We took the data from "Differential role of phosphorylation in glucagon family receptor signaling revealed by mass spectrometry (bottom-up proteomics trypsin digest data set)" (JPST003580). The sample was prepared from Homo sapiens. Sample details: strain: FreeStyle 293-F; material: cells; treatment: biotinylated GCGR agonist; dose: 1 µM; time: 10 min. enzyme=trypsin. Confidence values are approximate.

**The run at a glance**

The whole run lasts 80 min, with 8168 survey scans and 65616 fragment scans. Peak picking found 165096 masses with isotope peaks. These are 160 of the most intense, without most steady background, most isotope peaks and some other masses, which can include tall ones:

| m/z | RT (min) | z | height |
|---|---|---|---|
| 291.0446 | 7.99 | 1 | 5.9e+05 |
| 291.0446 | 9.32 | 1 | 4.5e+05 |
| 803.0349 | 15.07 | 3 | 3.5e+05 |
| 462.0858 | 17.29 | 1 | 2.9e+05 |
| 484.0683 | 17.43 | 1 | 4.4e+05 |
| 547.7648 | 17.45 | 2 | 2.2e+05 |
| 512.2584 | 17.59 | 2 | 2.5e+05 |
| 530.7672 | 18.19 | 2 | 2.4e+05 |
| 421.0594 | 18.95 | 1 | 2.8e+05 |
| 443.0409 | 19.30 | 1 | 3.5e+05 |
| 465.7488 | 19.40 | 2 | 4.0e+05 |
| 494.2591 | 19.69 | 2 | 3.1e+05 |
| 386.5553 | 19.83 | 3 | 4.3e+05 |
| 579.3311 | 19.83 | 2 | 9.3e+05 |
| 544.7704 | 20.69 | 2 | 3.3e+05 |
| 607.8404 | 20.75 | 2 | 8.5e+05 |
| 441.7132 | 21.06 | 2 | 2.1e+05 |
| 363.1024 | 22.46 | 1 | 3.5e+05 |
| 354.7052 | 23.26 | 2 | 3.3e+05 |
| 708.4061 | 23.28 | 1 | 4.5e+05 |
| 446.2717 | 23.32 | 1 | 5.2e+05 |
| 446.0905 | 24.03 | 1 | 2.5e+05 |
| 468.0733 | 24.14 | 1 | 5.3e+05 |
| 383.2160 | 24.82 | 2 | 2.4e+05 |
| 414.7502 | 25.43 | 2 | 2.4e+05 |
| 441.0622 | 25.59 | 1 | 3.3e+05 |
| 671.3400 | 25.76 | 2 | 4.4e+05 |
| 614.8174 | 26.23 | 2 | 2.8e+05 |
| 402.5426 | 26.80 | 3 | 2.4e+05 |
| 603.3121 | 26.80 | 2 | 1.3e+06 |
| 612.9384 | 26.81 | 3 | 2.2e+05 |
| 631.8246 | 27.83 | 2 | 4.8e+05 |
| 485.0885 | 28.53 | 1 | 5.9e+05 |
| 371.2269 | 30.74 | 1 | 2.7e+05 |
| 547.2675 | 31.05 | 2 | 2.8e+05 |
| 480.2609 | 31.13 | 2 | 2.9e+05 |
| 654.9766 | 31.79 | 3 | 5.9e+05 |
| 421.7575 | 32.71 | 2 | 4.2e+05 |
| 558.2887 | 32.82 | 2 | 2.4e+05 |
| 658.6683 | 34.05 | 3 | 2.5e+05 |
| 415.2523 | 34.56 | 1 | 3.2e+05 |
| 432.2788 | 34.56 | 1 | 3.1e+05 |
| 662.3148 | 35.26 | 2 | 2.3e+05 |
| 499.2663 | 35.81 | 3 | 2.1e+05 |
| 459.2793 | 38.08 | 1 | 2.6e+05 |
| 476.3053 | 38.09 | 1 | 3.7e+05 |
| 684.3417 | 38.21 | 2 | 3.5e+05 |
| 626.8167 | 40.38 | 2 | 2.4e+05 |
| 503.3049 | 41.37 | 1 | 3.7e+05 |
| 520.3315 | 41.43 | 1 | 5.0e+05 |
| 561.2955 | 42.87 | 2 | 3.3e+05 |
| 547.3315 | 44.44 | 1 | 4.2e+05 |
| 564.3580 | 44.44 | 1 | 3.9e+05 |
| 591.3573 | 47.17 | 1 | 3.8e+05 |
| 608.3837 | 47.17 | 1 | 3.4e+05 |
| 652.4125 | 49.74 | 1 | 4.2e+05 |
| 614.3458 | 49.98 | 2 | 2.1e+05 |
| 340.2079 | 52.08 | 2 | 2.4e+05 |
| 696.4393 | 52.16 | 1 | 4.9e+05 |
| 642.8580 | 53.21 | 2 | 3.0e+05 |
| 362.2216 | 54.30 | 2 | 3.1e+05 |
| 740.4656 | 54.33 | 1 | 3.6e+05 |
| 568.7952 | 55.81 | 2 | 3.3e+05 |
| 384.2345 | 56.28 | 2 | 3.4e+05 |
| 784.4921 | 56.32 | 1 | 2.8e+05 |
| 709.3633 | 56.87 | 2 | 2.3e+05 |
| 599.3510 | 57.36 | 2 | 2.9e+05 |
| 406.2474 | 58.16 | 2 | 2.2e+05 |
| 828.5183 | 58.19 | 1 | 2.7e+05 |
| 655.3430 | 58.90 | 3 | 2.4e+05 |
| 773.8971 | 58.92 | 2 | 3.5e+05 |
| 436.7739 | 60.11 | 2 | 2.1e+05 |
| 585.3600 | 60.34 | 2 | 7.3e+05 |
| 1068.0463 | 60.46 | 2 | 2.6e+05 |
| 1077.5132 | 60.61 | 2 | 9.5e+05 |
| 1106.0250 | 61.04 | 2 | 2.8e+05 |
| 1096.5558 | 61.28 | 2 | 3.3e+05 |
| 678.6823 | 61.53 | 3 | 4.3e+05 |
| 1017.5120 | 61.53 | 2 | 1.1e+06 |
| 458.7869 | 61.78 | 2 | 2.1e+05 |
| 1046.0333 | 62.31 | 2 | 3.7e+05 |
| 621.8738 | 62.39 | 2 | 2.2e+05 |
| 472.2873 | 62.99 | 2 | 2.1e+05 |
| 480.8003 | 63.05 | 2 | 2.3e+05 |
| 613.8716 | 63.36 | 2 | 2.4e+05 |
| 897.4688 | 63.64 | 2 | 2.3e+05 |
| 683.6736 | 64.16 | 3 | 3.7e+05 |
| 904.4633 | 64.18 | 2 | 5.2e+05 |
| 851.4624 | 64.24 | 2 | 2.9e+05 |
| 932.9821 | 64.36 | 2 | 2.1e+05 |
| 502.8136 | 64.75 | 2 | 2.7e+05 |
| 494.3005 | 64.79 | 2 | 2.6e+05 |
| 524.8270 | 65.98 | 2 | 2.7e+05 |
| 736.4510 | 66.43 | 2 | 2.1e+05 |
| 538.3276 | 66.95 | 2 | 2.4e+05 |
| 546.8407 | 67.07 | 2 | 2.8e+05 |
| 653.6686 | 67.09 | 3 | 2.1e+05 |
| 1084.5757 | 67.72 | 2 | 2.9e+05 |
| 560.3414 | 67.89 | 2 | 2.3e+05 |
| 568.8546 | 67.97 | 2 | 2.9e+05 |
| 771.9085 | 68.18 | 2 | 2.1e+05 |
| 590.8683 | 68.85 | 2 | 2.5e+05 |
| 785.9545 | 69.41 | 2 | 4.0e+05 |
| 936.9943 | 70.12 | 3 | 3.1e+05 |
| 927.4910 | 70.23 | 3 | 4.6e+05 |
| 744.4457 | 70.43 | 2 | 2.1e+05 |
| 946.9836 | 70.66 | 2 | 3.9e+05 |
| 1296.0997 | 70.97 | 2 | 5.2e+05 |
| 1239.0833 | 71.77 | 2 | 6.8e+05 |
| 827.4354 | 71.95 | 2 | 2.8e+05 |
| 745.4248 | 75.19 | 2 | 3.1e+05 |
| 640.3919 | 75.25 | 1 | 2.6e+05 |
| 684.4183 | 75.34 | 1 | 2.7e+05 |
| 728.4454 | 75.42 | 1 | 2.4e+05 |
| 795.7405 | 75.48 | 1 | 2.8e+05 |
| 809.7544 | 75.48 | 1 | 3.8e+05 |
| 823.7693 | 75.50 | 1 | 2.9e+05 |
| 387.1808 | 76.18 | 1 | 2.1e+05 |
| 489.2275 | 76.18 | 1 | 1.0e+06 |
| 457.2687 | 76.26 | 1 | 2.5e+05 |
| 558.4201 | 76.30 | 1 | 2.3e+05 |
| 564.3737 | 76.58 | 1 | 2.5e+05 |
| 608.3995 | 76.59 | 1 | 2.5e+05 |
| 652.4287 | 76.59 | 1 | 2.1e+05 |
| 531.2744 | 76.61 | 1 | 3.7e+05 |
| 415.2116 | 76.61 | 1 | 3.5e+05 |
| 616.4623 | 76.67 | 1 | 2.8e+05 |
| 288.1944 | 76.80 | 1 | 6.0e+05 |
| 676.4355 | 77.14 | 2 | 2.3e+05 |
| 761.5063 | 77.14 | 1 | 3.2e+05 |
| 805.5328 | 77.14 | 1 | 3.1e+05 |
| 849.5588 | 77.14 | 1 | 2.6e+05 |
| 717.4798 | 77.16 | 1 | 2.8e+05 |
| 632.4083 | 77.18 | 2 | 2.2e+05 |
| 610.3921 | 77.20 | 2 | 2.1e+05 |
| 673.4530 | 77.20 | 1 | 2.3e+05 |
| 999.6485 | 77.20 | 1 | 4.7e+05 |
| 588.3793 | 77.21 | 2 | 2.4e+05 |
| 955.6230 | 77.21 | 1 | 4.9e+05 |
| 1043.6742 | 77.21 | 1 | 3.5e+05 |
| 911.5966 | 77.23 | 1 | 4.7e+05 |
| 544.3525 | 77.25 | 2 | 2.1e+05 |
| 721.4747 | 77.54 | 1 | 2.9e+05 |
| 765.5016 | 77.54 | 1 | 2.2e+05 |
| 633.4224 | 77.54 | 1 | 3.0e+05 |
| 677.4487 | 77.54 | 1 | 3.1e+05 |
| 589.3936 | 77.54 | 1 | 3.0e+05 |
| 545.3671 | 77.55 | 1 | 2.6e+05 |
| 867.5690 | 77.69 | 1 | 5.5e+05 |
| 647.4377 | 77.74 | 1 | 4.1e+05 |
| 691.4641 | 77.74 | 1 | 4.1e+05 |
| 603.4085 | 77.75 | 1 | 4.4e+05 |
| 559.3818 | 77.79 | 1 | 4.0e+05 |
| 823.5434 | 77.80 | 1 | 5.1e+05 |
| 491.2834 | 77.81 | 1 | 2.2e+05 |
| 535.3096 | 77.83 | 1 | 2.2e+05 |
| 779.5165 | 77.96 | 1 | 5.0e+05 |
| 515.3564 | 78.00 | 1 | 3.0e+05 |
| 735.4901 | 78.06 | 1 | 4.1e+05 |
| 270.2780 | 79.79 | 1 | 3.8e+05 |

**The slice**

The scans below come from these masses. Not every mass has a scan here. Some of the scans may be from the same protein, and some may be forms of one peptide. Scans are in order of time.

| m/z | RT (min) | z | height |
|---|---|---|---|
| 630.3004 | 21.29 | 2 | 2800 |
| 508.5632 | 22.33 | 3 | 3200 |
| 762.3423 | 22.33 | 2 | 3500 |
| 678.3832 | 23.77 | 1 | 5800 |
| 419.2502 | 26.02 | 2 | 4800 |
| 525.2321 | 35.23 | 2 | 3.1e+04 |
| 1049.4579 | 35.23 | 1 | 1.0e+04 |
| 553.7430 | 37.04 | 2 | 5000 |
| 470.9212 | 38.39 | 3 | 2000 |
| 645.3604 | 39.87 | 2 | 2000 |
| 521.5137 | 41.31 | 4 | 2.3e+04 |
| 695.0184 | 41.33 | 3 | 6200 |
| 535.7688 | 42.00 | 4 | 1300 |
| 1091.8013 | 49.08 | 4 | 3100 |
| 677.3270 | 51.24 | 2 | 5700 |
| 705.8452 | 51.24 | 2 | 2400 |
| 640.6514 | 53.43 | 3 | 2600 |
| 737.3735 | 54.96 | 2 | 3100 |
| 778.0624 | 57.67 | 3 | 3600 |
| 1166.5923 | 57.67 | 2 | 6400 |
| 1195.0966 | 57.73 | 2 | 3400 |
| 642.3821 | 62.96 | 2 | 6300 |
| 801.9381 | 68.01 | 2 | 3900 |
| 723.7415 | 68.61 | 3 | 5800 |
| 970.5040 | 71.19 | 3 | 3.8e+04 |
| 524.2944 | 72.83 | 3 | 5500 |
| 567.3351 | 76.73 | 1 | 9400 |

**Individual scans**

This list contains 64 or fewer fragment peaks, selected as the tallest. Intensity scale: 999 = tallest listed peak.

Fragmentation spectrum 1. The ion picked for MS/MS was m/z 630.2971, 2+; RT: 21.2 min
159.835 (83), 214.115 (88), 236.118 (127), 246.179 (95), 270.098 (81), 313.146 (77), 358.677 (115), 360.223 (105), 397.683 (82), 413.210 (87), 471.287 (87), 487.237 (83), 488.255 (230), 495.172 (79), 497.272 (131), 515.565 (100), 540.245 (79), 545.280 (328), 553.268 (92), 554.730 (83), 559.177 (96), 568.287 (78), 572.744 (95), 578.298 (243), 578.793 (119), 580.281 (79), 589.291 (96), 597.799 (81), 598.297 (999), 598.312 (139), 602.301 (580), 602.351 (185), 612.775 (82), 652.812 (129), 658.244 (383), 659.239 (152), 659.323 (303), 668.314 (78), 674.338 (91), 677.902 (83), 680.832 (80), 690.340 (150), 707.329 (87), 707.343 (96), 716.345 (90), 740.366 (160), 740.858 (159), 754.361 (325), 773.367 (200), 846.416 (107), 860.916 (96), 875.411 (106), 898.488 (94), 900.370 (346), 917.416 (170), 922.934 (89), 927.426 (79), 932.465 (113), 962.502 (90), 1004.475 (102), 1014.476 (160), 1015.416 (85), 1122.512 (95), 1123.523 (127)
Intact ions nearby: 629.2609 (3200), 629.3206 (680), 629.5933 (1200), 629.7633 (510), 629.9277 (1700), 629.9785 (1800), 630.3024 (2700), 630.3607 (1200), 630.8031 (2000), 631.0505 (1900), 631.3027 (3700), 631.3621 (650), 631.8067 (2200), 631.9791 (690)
Identified fragments: 246.18 is y2, 360.22 is y3, 602.35 is y5, 962.50 is y8, 1122.51 is y9, 559.18 is b4, 658.24 is b5, 900.37 is b7, 707.33 is b6-CH4SO, 270.10 is a2, 598.30 is parent-CH4SO²⁺, 1123.52 is y9 13C
Interpretation: HC(cam)NM(ox)VLENVK (0.99)
From: Small nuclear ribonucleoprotein Sm D2 (SNRPD2, P62316)

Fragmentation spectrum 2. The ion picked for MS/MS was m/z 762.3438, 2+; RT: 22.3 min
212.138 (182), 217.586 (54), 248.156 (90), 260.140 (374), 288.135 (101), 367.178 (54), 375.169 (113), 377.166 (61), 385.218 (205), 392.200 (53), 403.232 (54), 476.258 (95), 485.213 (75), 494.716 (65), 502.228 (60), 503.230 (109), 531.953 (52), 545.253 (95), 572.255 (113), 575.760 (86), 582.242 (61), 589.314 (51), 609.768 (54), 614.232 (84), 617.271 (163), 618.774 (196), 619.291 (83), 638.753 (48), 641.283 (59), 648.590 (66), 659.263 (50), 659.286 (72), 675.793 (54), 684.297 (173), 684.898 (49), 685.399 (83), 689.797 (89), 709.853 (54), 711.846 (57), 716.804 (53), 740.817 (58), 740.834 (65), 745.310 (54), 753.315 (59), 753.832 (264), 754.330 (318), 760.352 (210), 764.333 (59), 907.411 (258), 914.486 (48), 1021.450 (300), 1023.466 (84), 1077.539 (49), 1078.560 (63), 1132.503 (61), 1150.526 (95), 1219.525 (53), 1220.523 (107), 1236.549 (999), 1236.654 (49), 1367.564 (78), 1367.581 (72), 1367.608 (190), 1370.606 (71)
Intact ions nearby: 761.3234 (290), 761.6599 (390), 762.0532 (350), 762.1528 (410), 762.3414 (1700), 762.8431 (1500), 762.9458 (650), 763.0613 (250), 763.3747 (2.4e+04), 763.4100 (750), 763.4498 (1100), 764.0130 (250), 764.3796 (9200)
Identified fragments: 248.16 is y2, 385.22 is y3, 545.25 is y4, 659.29 is y5, 760.35 is y6, 907.41 is y7, 1021.45 is y8, 1236.55 is y10, 618.77 is y10²⁺, 1367.58 is y11, 684.30 is y11²⁺, 288.14 is b2, 375.17 is b3, 503.23 is b4, 617.27 is b5, 764.33 is b6, 638.75 is b10²⁺, 641.28 is y5-H2O, 502.23 is y8-H2O²⁺, 1132.50 is y9-NH3, 1219.53 is y10-NH3, 609.77 is y10-H2O²⁺, 675.79 is y11-NH3²⁺, 485.21 is b4-H2O, 260.14 is a2, 753.83 is parent-NH3²⁺, 754.33 is parent-NH3²⁺ 13C
Interpretation: (cam)-VMSQNFTNC(cam)HTK (0.85)
From: Ras GTPase-activating protein-binding protein 1 (G3BP1, Q13283)

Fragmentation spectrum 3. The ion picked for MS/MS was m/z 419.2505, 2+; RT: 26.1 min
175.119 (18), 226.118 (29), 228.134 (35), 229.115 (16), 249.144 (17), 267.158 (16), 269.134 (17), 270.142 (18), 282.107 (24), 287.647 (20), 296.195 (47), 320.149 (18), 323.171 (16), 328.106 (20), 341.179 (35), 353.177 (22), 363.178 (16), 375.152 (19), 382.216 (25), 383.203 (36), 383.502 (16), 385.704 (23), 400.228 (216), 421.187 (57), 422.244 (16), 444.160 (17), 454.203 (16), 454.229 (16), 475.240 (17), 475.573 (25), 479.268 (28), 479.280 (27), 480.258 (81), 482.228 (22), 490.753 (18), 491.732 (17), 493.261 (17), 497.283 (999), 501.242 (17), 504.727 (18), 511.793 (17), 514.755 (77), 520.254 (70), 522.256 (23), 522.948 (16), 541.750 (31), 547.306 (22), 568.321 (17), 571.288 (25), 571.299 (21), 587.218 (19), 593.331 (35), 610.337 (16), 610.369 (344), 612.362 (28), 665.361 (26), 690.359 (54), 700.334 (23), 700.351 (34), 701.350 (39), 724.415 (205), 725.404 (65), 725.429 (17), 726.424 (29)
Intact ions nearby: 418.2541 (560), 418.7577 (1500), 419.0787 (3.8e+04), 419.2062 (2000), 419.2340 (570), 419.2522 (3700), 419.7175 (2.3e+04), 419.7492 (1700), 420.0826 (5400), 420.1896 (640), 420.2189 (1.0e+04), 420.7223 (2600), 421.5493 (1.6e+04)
Identified fragments: 175.12 is y1, 400.23 is y3, 497.28 is y4, 249.14 is y4²⁺, 610.37 is y5, 724.42 is y6, 228.13 is b2, 383.20 is y3-NH3, 480.26 is y4-NH3, 593.33 is y5-NH3, 226.12 is internal PQ, 323.17 is internal PPQ
Interpretation: INIPPQR (0.99)
From: Ras GTPase-activating protein-binding protein 1 (G3BP1, Q13283)

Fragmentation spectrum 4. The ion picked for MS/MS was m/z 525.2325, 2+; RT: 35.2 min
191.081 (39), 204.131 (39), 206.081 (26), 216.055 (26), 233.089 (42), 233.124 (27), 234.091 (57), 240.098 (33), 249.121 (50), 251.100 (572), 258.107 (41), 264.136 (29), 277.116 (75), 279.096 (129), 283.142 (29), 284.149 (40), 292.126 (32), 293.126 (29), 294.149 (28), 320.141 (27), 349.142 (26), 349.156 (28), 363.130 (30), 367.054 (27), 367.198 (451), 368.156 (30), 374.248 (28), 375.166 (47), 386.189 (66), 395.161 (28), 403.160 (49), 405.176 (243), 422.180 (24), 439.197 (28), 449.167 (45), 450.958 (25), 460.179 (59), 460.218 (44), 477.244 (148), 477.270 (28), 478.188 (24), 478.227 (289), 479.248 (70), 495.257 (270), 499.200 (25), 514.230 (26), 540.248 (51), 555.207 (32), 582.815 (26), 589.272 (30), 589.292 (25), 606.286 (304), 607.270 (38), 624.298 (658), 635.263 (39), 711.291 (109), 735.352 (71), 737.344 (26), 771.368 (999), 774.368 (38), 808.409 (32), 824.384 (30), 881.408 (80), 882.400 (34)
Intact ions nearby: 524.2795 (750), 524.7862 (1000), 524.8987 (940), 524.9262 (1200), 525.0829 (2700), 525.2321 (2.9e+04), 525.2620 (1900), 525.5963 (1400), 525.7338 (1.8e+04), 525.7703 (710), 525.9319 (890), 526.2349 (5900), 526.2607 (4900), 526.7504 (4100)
Identified fragments: 367.20 is y3, 495.26 is y4, 624.30 is y5, 771.37 is y6, 386.19 is y6²⁺, 279.10 is b2, 555.21 is b4, 477.24 is y4-H2O, 478.23 is y4-NH3, 606.29 is y5-H2O, 607.27 is y5-NH3, 251.10 is a2, 240.10 is internal EQ-H2O, 258.11 is internal EQ, 277.12 is internal FE, 405.18 is internal FEQ
Interpretation: DYFEQYGK (0.99)
From: Heterogeneous nuclear ribonucleoprotein A1 (HNRNPA1, P09651) (or a close relative)

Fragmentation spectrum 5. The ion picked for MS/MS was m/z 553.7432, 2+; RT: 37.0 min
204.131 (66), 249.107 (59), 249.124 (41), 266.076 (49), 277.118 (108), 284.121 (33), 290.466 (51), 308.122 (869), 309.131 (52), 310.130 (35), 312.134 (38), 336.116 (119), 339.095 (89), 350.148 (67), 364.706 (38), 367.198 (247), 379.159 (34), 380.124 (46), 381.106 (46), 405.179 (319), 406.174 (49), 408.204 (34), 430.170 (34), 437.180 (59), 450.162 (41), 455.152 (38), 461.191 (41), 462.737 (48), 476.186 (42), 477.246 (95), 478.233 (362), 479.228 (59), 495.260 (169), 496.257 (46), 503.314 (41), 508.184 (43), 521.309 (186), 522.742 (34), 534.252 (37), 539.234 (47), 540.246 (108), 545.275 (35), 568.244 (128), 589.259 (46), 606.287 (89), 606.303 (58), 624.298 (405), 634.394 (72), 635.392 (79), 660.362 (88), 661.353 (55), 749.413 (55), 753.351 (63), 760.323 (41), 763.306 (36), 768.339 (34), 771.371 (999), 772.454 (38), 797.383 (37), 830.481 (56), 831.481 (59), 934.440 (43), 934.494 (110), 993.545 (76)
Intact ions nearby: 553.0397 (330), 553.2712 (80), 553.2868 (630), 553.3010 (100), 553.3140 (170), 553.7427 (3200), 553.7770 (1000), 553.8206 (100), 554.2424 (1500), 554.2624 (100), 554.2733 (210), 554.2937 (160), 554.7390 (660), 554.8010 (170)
Compared with scan 4, this peptide measures about 57.02 Da heavier. Recurring here: scan 4's y3, y4, y5 and y6. Shifted by that mass: scan 4's b2 to 336.12.
Identified fragments: 204.13 is y2, 367.20 is y3, 495.26 is y4, 624.30 is y5, 771.37 is y6, 934.44 is y7, 336.12 is b2, 477.25 is y4-H2O, 478.23 is y4-NH3, 606.29 is y5-H2O, 753.35 is y6-H2O, 308.12 is a2, 249.12 is internal FE-CO, 277.12 is internal FE, 405.18 is internal FEQ, 568.24 is internal YFEQ
Interpretation: (cam)-DYFEQYGK (0.85); D(cam)YFEQYGK (0.05)
From: Heterogeneous nuclear ribonucleoprotein A1 (HNRNPA1, P09651) (or a close relative)

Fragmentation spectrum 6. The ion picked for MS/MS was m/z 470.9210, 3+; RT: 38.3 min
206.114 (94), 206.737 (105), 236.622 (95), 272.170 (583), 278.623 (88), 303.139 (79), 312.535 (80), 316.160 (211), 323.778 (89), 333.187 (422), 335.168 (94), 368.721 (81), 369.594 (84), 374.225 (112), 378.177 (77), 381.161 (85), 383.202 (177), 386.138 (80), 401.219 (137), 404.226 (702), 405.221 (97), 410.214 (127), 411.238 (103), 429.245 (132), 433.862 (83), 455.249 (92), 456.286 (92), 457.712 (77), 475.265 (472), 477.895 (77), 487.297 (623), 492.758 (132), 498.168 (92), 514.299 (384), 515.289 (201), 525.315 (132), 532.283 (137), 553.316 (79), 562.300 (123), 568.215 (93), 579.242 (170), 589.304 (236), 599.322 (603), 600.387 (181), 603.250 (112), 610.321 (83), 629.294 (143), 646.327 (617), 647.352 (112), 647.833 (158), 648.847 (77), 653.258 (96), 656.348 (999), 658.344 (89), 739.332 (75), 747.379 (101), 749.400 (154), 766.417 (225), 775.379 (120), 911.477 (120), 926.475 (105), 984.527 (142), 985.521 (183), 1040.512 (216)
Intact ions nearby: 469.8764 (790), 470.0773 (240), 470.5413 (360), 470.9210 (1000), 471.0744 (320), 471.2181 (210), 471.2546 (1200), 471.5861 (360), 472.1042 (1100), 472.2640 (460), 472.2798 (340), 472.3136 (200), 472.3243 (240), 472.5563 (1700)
Identified fragments: 272.17 is y2, 401.22 is y3, 514.30 is y4, 984.53 is y8, 492.76 is y8²⁺, 599.32 is y10²⁺, 656.35 is y11²⁺, 766.42 is b7, 383.20 is y3-H2O, 562.30 is y9-NH3²⁺, 647.35 is y11-H2O²⁺, 647.83 is y11-NH3²⁺, 410.21 is b4-NH3, 749.40 is b7-NH3, 610.32 is b11-NH3²⁺
Interpretation: VNGRPLEMIEPR (0.99)
From: Small ribosomal subunit protein uS9 (RPS16, P62249)

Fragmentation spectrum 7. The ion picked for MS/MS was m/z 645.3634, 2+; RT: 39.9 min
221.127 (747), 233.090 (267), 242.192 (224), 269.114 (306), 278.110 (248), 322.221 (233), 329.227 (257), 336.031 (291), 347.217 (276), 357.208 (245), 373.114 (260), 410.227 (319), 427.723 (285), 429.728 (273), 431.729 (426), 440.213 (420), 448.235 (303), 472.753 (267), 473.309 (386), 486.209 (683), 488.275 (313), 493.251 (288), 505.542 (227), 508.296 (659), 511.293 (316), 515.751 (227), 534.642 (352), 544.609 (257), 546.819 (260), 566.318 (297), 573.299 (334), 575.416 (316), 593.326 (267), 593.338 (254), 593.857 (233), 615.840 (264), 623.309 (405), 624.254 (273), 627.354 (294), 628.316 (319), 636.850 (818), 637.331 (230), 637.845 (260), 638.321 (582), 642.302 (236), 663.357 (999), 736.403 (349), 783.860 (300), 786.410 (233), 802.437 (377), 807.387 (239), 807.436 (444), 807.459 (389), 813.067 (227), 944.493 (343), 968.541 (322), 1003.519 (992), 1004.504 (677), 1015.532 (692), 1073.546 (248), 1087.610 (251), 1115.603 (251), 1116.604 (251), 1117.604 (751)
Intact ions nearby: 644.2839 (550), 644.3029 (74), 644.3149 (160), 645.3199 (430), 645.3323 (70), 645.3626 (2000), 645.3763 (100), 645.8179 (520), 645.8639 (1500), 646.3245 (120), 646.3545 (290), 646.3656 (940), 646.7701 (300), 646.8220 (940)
Identified fragments: 566.32 is y4, 663.36 is y5, 357.21 is b3, 627.35 is b5, 968.54 is b8, 1115.60 is b9, 802.44 is y6-NH3, 1003.52 is y8-NH3, 1116.60 is y9-NH3, 1087.61 is a9, 636.85 is parent-NH3²⁺
Interpretation: (cam)-VLSNRPIMFR (0.70)
From: Ras GTPase-activating protein-binding protein 1 (G3BP1, Q13283), if the peptide is right

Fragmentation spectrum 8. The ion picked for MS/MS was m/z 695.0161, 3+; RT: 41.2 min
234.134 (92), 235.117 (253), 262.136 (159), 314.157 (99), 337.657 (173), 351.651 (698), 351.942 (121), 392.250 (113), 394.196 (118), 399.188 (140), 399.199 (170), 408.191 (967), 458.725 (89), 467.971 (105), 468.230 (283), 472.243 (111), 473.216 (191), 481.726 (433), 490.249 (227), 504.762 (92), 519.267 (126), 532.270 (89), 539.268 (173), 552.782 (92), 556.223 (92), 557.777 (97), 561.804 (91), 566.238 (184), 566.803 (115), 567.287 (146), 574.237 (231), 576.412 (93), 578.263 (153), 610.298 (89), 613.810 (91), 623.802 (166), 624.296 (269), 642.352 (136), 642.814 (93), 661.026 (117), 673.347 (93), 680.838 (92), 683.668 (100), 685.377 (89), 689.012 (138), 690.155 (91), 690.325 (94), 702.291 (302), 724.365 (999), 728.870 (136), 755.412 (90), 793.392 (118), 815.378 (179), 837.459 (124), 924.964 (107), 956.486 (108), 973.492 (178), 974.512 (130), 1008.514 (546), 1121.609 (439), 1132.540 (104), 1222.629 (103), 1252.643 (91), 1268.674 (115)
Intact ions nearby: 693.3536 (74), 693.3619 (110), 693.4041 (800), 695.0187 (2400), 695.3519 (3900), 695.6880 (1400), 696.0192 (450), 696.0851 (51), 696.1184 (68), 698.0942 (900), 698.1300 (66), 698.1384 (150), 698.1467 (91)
Identified fragments: 262.14 is y2, 490.25 is y4, 314.16 is y5²⁺, 724.37 is y6, 837.46 is y7, 1008.51 is y9, 504.76 is y9²⁺, 1121.61 is y10, 1268.67 is y11, 755.41 is y13²⁺, 924.96 is y16²⁺, 973.49 is y17²⁺, 235.12 is b2, 574.24 is b5, 702.29 is b6, 351.65 is b6²⁺, 815.38 is b7, 408.19 is b7²⁺, 481.73 is b8²⁺, 1132.54 is b10, 623.80 is b11²⁺, 728.87 is b13²⁺, 472.24 is y4-H2O, 473.22 is y4-NH3, 552.78 is y10-NH3²⁺, 556.22 is b5-H2O, 399.19 is b7-H2O²⁺, 557.78 is b10-H2O²⁺, 689.01 is parent-H2O³⁺
Interpretation: HPDSHQLFIGNLPHEVDK (0.99)
From: Ras GTPase-activating protein-binding protein 1 (G3BP1, Q13283)

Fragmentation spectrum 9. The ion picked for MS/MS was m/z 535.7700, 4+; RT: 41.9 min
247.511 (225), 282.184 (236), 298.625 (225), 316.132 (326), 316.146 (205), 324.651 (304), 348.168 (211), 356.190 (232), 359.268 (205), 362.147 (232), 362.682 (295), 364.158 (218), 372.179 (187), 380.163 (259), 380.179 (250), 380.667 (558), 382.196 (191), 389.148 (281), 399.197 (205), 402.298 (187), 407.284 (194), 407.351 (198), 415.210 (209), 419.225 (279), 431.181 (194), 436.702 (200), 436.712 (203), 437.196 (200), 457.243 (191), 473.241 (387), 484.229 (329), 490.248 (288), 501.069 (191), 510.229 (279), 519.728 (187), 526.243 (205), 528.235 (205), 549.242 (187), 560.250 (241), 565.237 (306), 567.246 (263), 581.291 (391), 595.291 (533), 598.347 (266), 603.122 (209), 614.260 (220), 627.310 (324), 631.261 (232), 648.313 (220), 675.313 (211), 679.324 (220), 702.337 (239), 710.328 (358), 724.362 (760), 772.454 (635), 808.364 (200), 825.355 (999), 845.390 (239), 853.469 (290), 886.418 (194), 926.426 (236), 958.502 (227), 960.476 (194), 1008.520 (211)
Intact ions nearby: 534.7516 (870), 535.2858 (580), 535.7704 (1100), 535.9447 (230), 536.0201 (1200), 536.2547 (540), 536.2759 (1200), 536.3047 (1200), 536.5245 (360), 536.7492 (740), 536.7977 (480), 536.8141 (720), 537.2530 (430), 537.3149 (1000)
Identified fragments: 490.25 is y4, 627.31 is y5, 724.36 is y6, 362.68 is y6²⁺, 419.23 is y7²⁺, 1008.52 is y9, 631.26 is b5, 316.13 is b5²⁺, 380.16 is b6²⁺, 436.70 is b7²⁺, 510.23 is b8²⁺, 595.29 is b10²⁺, 364.16 is internal PHE, 565.24 is internal PDSHQ
Interpretation: (cam)-HPDSHQLFIGNLPHEVDK (0.25); HPDSH(cam)QLFIGNLPHEVDK (0.25); H(cam)PDSHQLFIGNLPHEVDK (0.20)
From: Ras GTPase-activating protein-binding protein 1 (G3BP1, Q13283), if the peptide is right

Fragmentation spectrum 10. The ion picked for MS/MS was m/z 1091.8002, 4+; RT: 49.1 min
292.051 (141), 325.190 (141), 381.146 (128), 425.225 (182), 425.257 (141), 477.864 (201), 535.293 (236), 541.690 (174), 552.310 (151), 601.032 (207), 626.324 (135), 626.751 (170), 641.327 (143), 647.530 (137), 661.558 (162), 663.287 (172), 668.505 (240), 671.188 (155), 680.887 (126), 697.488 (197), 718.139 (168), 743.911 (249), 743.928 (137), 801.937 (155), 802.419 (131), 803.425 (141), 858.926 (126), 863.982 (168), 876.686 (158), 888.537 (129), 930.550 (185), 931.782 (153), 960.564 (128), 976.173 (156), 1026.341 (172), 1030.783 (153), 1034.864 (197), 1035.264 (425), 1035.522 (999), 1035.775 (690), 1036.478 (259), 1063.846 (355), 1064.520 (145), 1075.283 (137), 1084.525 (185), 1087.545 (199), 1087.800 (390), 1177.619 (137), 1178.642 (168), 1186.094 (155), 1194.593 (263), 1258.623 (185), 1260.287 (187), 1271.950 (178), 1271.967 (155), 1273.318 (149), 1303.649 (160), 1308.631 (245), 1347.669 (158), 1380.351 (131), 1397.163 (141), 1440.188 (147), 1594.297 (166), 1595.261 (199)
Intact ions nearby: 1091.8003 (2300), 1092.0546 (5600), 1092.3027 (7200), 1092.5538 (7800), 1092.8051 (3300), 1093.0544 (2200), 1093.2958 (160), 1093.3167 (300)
Identified fragments: no assignments
Interpretation: unidentified

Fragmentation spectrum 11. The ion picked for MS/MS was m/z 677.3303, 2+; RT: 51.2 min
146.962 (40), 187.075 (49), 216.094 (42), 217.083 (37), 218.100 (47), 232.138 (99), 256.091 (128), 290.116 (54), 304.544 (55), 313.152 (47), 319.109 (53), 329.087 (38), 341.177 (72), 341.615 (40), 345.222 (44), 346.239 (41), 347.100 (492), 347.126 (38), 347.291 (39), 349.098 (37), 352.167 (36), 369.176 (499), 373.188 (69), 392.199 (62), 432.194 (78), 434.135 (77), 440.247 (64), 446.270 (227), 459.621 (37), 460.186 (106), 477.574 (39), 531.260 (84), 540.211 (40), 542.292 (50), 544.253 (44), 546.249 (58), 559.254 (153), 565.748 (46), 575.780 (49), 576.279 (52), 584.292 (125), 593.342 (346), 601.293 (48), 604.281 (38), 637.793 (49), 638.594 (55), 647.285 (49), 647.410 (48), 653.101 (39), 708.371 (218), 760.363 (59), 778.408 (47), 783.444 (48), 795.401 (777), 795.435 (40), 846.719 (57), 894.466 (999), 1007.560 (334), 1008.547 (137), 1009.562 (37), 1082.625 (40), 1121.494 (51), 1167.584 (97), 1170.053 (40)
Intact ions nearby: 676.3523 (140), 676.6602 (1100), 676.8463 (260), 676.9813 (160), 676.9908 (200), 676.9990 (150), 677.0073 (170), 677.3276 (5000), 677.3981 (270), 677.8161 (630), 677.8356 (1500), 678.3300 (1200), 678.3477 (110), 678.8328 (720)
Identified fragments: 232.14 is y2, 345.22 is y3, 446.27 is y4, 593.34 is y5, 708.37 is y6, 795.40 is y7, 894.47 is y8, 1007.56 is y9, 1167.58 is y10, 584.29 is y10²⁺, 187.08 is b2, 347.10 is b3, 460.19 is b4, 559.25 is b5, 575.78 is y10-NH3²⁺, 329.09 is b3-H2O, 319.11 is a3, 432.19 is a4, 531.26 is a5, 373.19 is internal C(cam)IV, 576.28 is y10-NH3²⁺ 13C
Interpretation: GEC(cam)IVSDFTIGR (0.99)
From: Nuclear pore complex protein Nup98-Nup96 (NUP98, P52948)

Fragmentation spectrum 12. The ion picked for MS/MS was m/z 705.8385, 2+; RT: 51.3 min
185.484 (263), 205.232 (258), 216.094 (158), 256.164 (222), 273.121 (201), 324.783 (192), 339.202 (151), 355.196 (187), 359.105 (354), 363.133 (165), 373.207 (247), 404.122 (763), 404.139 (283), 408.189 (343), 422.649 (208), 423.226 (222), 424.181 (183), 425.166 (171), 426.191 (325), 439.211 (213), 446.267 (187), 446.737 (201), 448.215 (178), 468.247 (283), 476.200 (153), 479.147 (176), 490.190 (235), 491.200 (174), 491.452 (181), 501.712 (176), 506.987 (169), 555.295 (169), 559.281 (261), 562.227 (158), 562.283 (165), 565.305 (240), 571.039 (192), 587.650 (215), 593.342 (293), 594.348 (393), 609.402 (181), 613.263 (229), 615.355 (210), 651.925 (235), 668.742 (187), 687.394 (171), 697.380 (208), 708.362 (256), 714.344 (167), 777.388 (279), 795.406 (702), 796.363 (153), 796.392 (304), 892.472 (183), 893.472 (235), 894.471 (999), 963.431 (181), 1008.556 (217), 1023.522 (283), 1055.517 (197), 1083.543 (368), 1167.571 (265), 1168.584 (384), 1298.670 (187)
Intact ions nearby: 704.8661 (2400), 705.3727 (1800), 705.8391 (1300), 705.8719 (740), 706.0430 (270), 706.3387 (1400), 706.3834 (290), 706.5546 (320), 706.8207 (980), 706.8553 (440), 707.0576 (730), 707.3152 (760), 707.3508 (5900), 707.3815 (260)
Compared with scan 11, the neutral mass is about 57.02 Da heavier. Shared peaks include scan 11's y4, y5, y6, y7, y8 and y10. Shifted by that mass: that scan's b3 to 404.12.
Identified fragments: 446.27 is y4, 593.34 is y5, 708.36 is y6, 795.41 is y7, 894.47 is y8, 1167.57 is y10, 404.12 is b3, 777.39 is y7-H2O, 216.09 is a2
Interpretation: (cam)-GEC(cam)IVSDFTIGR (0.70)
From: Nuclear pore complex protein Nup98-Nup96 (NUP98, P52948), if the peptide is right

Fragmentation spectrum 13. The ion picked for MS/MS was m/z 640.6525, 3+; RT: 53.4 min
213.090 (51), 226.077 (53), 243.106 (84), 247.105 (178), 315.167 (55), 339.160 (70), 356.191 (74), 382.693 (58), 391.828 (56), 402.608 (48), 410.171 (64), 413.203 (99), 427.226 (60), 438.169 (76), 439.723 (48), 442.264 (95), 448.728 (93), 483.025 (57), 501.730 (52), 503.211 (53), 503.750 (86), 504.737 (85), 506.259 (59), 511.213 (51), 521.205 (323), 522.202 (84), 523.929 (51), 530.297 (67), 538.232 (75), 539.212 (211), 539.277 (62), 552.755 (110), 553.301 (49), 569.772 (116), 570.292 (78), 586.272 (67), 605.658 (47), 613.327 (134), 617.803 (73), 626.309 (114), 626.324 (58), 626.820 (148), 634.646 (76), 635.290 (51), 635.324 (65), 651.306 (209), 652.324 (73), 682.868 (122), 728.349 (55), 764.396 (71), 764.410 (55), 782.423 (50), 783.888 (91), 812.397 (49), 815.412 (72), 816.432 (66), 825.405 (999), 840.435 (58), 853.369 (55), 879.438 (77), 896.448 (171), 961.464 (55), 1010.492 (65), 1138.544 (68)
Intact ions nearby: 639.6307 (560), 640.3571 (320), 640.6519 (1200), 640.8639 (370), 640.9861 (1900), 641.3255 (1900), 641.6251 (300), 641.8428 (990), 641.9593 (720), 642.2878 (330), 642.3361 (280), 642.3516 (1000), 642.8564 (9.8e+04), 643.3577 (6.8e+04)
Identified fragments: 613.33 is y4, 728.35 is y5, 825.41 is y6, 413.20 is y6²⁺, 448.73 is y7²⁺, 1138.54 is y9, 569.77 is y9²⁺, 626.32 is y10²⁺, 682.87 is y11²⁺, 782.42 is b6, 896.45 is b7, 439.72 is y7-H2O²⁺, 503.75 is y8-H2O²⁺, 617.80 is y10-NH3²⁺, 438.17 is b3-NH3, 538.23 is b4-H2O, 539.21 is b4-NH3, 651.31 is b5-H2O, 764.40 is b6-H2O, 879.44 is b7-NH3, 634.65 is parent-H2O³⁺, 356.19 is internal LNQ, 442.26 is internal TLLN
Interpretation: QYYTLLNQAPDMLH(cam)R (0.45); QYYTLLNQAPDM(cam)LHR (0.25)
From: Ras GTPase-activating protein-binding protein 1 (G3BP1, Q13283), if the peptide is right

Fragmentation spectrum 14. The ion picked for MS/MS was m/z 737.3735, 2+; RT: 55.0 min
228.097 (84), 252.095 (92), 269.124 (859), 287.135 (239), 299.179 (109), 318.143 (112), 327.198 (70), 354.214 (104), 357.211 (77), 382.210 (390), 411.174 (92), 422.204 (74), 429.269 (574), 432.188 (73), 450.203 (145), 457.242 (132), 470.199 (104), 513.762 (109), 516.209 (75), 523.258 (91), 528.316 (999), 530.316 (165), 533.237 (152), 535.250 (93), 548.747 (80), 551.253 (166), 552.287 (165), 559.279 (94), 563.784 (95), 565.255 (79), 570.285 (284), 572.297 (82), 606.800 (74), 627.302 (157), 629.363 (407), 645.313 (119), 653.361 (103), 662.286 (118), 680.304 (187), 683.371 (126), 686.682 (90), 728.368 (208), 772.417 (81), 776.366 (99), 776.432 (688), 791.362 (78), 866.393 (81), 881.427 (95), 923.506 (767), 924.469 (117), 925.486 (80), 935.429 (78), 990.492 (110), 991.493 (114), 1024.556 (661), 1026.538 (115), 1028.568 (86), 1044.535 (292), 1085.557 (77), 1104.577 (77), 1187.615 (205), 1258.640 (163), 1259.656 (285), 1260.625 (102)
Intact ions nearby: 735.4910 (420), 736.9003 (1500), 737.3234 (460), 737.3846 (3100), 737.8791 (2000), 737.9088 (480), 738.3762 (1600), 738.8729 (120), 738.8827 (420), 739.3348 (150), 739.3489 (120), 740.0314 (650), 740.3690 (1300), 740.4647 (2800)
Identified fragments: 528.32 is y5, 629.36 is y6, 776.43 is y7, 923.51 is y8, 1024.56 is y9, 1187.62 is y10, 1258.64 is y11, 287.14 is b3, 450.20 is b4, 551.25 is b5, 357.21 is y3-NH3, 269.12 is b3-H2O, 432.19 is b4-H2O, 533.24 is b5-H2O, 680.30 is b6-H2O, 422.20 is a4, 728.37 is parent-H2O²⁺, 382.21 is internal PGNL
Interpretation: (cam)-GTAYTFFTPGNLK (0.70)
From: Probable ATP-dependent RNA helicase DDX17 (DDX17, Q92841), if the peptide is right

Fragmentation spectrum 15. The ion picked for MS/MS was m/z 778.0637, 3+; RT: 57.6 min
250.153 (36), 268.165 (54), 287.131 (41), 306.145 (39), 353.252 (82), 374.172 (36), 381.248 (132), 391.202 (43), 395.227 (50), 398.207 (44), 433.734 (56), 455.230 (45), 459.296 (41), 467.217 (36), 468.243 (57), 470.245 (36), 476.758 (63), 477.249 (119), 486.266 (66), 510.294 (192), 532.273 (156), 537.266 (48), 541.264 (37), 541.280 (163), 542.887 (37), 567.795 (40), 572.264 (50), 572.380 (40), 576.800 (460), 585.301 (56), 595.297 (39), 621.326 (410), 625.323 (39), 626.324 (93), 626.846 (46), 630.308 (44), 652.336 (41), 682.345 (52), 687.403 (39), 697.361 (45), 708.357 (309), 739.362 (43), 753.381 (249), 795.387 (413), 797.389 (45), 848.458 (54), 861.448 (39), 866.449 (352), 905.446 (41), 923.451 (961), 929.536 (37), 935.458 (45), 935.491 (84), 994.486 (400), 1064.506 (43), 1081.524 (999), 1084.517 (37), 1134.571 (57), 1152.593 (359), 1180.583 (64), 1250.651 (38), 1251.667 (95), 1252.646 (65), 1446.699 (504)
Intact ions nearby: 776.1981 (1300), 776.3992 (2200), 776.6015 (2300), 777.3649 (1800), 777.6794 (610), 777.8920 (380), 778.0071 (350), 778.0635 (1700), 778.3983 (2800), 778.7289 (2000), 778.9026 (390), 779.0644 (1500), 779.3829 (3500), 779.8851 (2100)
Identified fragments: 395.23 is y3, 621.33 is y5, 708.36 is y6, 795.39 is y7, 923.45 is y9, 994.49 is y10, 1081.52 is y11, 541.26 is y11²⁺, 1180.58 is y12, 626.32 is y13²⁺, 268.17 is b3, 381.25 is b4, 510.29 is b5, 625.32 is b6, 682.35 is b7, 753.38 is b8, 866.45 is b9, 1152.59 is b12, 1251.67 is b13, 905.45 is y9-H2O, 250.15 is b3-H2O, 848.46 is b9-H2O, 935.49 is b10-H2O, 1134.57 is b12-H2O, 374.17 is internal PEF
Interpretation: GPLLEDGALSQAVSAGASSPEFTK (0.99)
From: Protein FAM98A (FAM98A, Q8NCA5)

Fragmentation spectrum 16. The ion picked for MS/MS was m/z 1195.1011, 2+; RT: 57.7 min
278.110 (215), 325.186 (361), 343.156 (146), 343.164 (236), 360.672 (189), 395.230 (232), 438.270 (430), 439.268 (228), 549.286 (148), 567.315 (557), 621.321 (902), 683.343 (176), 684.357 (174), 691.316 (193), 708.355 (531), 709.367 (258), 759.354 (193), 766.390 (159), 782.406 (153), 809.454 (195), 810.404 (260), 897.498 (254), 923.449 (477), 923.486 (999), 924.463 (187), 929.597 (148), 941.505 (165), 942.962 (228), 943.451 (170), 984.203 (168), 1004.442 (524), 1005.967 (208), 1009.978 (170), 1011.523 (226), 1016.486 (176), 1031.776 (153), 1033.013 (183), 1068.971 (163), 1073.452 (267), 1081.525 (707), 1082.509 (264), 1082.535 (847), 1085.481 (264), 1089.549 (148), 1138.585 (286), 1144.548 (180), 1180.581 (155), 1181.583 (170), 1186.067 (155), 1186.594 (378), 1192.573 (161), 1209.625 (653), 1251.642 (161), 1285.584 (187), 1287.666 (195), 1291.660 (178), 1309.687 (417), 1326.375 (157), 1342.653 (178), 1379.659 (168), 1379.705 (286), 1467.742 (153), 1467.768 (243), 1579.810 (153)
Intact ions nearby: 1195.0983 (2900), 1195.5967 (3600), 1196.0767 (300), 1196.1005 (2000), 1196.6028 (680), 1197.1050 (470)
Against scan 15, this peptide measures about 57.02 Da heavier. The peaks in common include scan 15's y3, y5, y6, y9, y11 and y12. Shifted by that mass: that scan's b3 to 325.19, b4 to 438.27, b5 to 567.32, b8 to 810.40, b9 to 923.49.
Identified fragments: 395.23 is y3, 621.32 is y5, 708.36 is y6, 923.45 is y9, 1081.53 is y11, 1180.58 is y12, 1251.64 is y13, 1379.66 is y14, 1579.81 is y16, 1033.01 is y21²⁺, 1089.55 is y22²⁺, 325.19 is b3, 438.27 is b4, 567.32 is b5, 810.40 is b8, 923.49 is b9, 1138.59 is b11, 1209.63 is b12, 1192.57 is b12-NH3, 1291.66 is b13-NH3, 782.41 is a8, 1186.59 is parent-NH3²⁺, 343.16 is internal ASSP, 1082.54 is y11 13C, 1181.58 is y12 13C
Interpretation: (cam)-GPLLEDGALSQAVSAGASSPEFTK (0.75)
From: Protein FAM98A (FAM98A, Q8NCA5), if the peptide is right

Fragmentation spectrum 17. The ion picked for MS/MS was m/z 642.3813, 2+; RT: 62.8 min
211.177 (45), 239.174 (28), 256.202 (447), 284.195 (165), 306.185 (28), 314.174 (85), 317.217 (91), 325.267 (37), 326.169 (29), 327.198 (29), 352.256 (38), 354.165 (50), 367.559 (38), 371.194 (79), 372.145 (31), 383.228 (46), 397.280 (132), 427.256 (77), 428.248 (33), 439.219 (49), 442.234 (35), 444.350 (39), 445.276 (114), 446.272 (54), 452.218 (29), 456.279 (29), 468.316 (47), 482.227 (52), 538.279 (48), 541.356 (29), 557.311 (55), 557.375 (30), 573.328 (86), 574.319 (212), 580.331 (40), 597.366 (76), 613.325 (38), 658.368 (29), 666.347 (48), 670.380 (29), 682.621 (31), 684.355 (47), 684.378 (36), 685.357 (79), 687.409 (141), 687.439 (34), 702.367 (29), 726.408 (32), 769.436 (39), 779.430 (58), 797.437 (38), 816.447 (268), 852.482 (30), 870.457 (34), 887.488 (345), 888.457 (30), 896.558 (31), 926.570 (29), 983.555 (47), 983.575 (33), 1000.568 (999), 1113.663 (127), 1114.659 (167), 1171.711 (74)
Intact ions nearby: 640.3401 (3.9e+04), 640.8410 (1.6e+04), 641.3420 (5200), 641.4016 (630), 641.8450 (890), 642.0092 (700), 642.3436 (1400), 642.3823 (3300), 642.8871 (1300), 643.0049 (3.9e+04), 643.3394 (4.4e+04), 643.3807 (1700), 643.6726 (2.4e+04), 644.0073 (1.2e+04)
Identified fragments: 687.41 is y5, 816.45 is y6, 1113.66 is y9, 468.32 is b4, 597.37 is b5, 726.41 is b6, 797.44 is b7, 670.38 is y5-NH3, 779.43 is b7-H2O, 1114.66 is y9 13C
Interpretation: (cam)-IALLEEARRR (0.30); (cam)-ILALEEARRR (0.05)
From: Ezrin (EZR, P15311), if the peptide is right

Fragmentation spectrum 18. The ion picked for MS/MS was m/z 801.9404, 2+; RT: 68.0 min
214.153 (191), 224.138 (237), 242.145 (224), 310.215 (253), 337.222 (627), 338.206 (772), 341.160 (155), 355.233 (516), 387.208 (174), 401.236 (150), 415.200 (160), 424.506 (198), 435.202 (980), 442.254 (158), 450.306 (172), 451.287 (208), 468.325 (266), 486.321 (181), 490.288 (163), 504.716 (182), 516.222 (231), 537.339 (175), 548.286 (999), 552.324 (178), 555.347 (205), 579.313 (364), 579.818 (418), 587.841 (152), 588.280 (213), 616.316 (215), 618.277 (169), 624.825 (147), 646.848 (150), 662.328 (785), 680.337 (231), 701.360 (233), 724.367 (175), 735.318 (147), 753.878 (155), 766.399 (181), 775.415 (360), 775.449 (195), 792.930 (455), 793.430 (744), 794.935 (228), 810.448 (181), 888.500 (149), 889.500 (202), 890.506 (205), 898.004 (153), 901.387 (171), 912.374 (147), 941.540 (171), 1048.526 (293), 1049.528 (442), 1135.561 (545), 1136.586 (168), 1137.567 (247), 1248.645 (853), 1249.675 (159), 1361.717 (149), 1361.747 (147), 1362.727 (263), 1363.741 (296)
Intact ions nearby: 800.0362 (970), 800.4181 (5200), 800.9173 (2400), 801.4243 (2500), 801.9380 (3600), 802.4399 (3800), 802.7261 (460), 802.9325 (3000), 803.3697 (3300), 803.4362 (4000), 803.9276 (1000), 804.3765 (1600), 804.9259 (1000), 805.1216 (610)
Identified fragments: 435.20 is y3, 548.29 is y4, 662.33 is y5, 775.42 is y6, 888.50 is y7, 1048.53 is y8, 1135.56 is y9, 1248.65 is y10, 624.83 is y10²⁺, 1361.72 is y11, 355.23 is b3, 555.35 is b5, 941.54 is b8, 616.32 is y10-NH3²⁺, 224.14 is b2-H2O, 337.22 is b3-H2O, 338.21 is b3-NH3, 450.31 is b4-H2O, 451.29 is b4-NH3, 537.34 is b5-H2O, 810.45 is b7-H2O, 214.15 is a2, 792.93 is parent-H2O²⁺, 793.43 is parent-NH3²⁺, 387.21 is internal C(cam)LL, 516.22 is internal NIC(cam)Q
Interpretation: QLILSC(cam)LLNIC(cam)QK (0.99)
From: HEAT repeat-containing protein 1 (HEATR1, Q9H583)

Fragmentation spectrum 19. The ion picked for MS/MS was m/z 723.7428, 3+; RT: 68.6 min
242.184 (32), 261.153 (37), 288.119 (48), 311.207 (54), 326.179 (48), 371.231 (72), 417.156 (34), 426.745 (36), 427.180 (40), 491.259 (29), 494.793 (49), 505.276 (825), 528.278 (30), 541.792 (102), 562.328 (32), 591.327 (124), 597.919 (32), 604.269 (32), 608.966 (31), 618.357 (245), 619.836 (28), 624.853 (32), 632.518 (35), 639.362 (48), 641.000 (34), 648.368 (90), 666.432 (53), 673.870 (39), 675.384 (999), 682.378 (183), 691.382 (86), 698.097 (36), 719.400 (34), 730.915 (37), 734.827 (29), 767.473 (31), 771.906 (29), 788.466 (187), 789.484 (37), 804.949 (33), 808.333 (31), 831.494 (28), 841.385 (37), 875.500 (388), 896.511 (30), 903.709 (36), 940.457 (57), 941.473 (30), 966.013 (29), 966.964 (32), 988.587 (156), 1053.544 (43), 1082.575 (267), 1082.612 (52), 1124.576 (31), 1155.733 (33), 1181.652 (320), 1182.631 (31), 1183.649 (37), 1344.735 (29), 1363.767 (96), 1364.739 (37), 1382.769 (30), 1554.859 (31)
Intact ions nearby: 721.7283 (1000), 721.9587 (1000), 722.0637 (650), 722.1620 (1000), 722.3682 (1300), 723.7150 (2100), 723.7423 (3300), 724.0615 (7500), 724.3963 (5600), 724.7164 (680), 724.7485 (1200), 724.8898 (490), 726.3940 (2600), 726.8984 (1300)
Identified fragments: 875.50 is y7, 988.59 is y8, 494.79 is y8²⁺, 896.51 is b9, 1082.58 is b11, 1181.65 is b12
Interpretation: ALQSVGQIVGEVLKQLTEEK (0.60)
From: 26S proteasome regulatory subunit 10B (PSMC6, P62333), if the peptide is right

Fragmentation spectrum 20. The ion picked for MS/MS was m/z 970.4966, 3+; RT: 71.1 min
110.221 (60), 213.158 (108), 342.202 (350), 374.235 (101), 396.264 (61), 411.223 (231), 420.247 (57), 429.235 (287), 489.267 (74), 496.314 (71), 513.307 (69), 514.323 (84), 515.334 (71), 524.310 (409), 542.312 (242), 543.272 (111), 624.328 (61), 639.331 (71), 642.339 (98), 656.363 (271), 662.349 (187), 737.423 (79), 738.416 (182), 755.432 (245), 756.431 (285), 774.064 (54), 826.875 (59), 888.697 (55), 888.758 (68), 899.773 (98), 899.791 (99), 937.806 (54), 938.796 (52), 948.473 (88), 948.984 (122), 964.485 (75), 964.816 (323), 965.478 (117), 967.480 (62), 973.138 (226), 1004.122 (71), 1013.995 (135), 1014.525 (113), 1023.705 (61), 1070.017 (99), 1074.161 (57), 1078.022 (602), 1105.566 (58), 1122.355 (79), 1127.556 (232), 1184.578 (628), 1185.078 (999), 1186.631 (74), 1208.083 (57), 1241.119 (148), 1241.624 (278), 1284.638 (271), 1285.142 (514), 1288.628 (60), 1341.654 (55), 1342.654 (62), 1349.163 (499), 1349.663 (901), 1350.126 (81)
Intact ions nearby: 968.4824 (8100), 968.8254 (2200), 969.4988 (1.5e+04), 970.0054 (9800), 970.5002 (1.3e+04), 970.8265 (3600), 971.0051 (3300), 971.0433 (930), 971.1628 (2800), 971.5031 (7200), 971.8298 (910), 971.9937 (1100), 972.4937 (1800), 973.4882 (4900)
Identified fragments: 489.27 is y4, 1186.63 is y10, 662.35 is y11²⁺, 948.47 is y16²⁺, 1014.00 is y17²⁺, 1078.02 is y18²⁺, 1127.56 is y19²⁺, 1184.58 is y20²⁺, 1241.12 is y21²⁺, 1284.64 is y22²⁺, 1349.16 is y23²⁺, 899.77 is y23³⁺, 213.16 is b2, 342.20 is b3, 429.24 is b4, 656.36 is b6, 755.43 is b7, 1014.53 is b9, 411.22 is b4-H2O, 524.31 is b5-H2O, 639.33 is b6-NH3, 737.42 is b7-H2O, 964.49 is parent-H2O³⁺, 964.82 is parent-NH3³⁺, 1185.08 is y20²⁺ 13C, 1241.62 is y21²⁺ 13C, 1285.14 is y22²⁺ 13C, 1349.66 is y23²⁺ 13C
Interpretation: VLESINVQMDENTLHEILNEVDLNK (0.99)
From: Glycerol-3-phosphate dehydrogenase, mitochondrial (GPD2, P43304)

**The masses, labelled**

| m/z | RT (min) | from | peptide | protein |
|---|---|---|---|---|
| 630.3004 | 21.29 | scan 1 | HC(cam)NM(ox)VLENVK | SNRPD2 |
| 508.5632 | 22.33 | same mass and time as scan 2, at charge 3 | (cam)-VMSQNFTNC(cam)HTK | G3BP1 |
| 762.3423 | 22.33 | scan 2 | (cam)-VMSQNFTNC(cam)HTK | G3BP1 |
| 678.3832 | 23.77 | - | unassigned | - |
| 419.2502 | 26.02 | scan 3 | INIPPQR | G3BP1 |
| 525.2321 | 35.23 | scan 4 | DYFEQYGK | HNRNPA1 (or a close relative) |
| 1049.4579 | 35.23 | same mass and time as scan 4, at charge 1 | DYFEQYGK | HNRNPA1 (or a close relative) |
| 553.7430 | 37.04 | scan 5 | (cam)-DYFEQYGK (site uncertain) | HNRNPA1 (or a close relative) |
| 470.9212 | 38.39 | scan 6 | VNGRPLEMIEPR | RPS16 |
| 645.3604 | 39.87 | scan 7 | (cam)-VLSNRPIMFR (uncertain) | G3BP1, if the peptide is right |
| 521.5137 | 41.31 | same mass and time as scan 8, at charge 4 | HPDSHQLFIGNLPHEVDK | G3BP1 |
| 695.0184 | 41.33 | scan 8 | HPDSHQLFIGNLPHEVDK | G3BP1 |
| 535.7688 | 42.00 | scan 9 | (cam)-HPDSHQLFIGNLPHEVDK (only a guess) | G3BP1, if the peptide is right |
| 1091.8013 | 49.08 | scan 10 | unassigned | - |
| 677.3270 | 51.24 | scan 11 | GEC(cam)IVSDFTIGR | NUP98 |
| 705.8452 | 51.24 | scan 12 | (cam)-GEC(cam)IVSDFTIGR (uncertain) | NUP98, if the peptide is right |
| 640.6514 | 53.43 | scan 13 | QYYTLLNQAPDMLH(cam)R (only a guess) | G3BP1, if the peptide is right |
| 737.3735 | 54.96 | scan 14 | (cam)-GTAYTFFTPGNLK (uncertain) | DDX17, if the peptide is right |
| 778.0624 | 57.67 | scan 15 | GPLLEDGALSQAVSAGASSPEFTK | FAM98A |
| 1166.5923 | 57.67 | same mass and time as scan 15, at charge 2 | GPLLEDGALSQAVSAGASSPEFTK | FAM98A |
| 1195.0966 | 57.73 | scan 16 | (cam)-GPLLEDGALSQAVSAGASSPEFTK (uncertain) | FAM98A, if the peptide is right |
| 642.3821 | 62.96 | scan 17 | (cam)-IALLEEARRR (only a guess) | EZR, if the peptide is right |
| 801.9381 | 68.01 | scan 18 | QLILSC(cam)LLNIC(cam)QK | HEATR1 |
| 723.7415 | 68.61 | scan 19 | ALQSVGQIVGEVLKQLTEEK (uncertain) | PSMC6, if the peptide is right |
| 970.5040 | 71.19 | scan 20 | VLESINVQMDENTLHEILNEVDLNK | GPD2 |
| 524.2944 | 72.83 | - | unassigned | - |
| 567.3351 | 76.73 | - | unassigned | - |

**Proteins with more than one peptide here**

- Scans 2, 3 and 8: 3 peptides of Ras GTPase-activating protein-binding protein 1 (G3BP1, Q13283). These scans cover residues 65-76, 308-314 and 336-353 of its 466 residues. Scans 7, 9 and 13 may belong here too.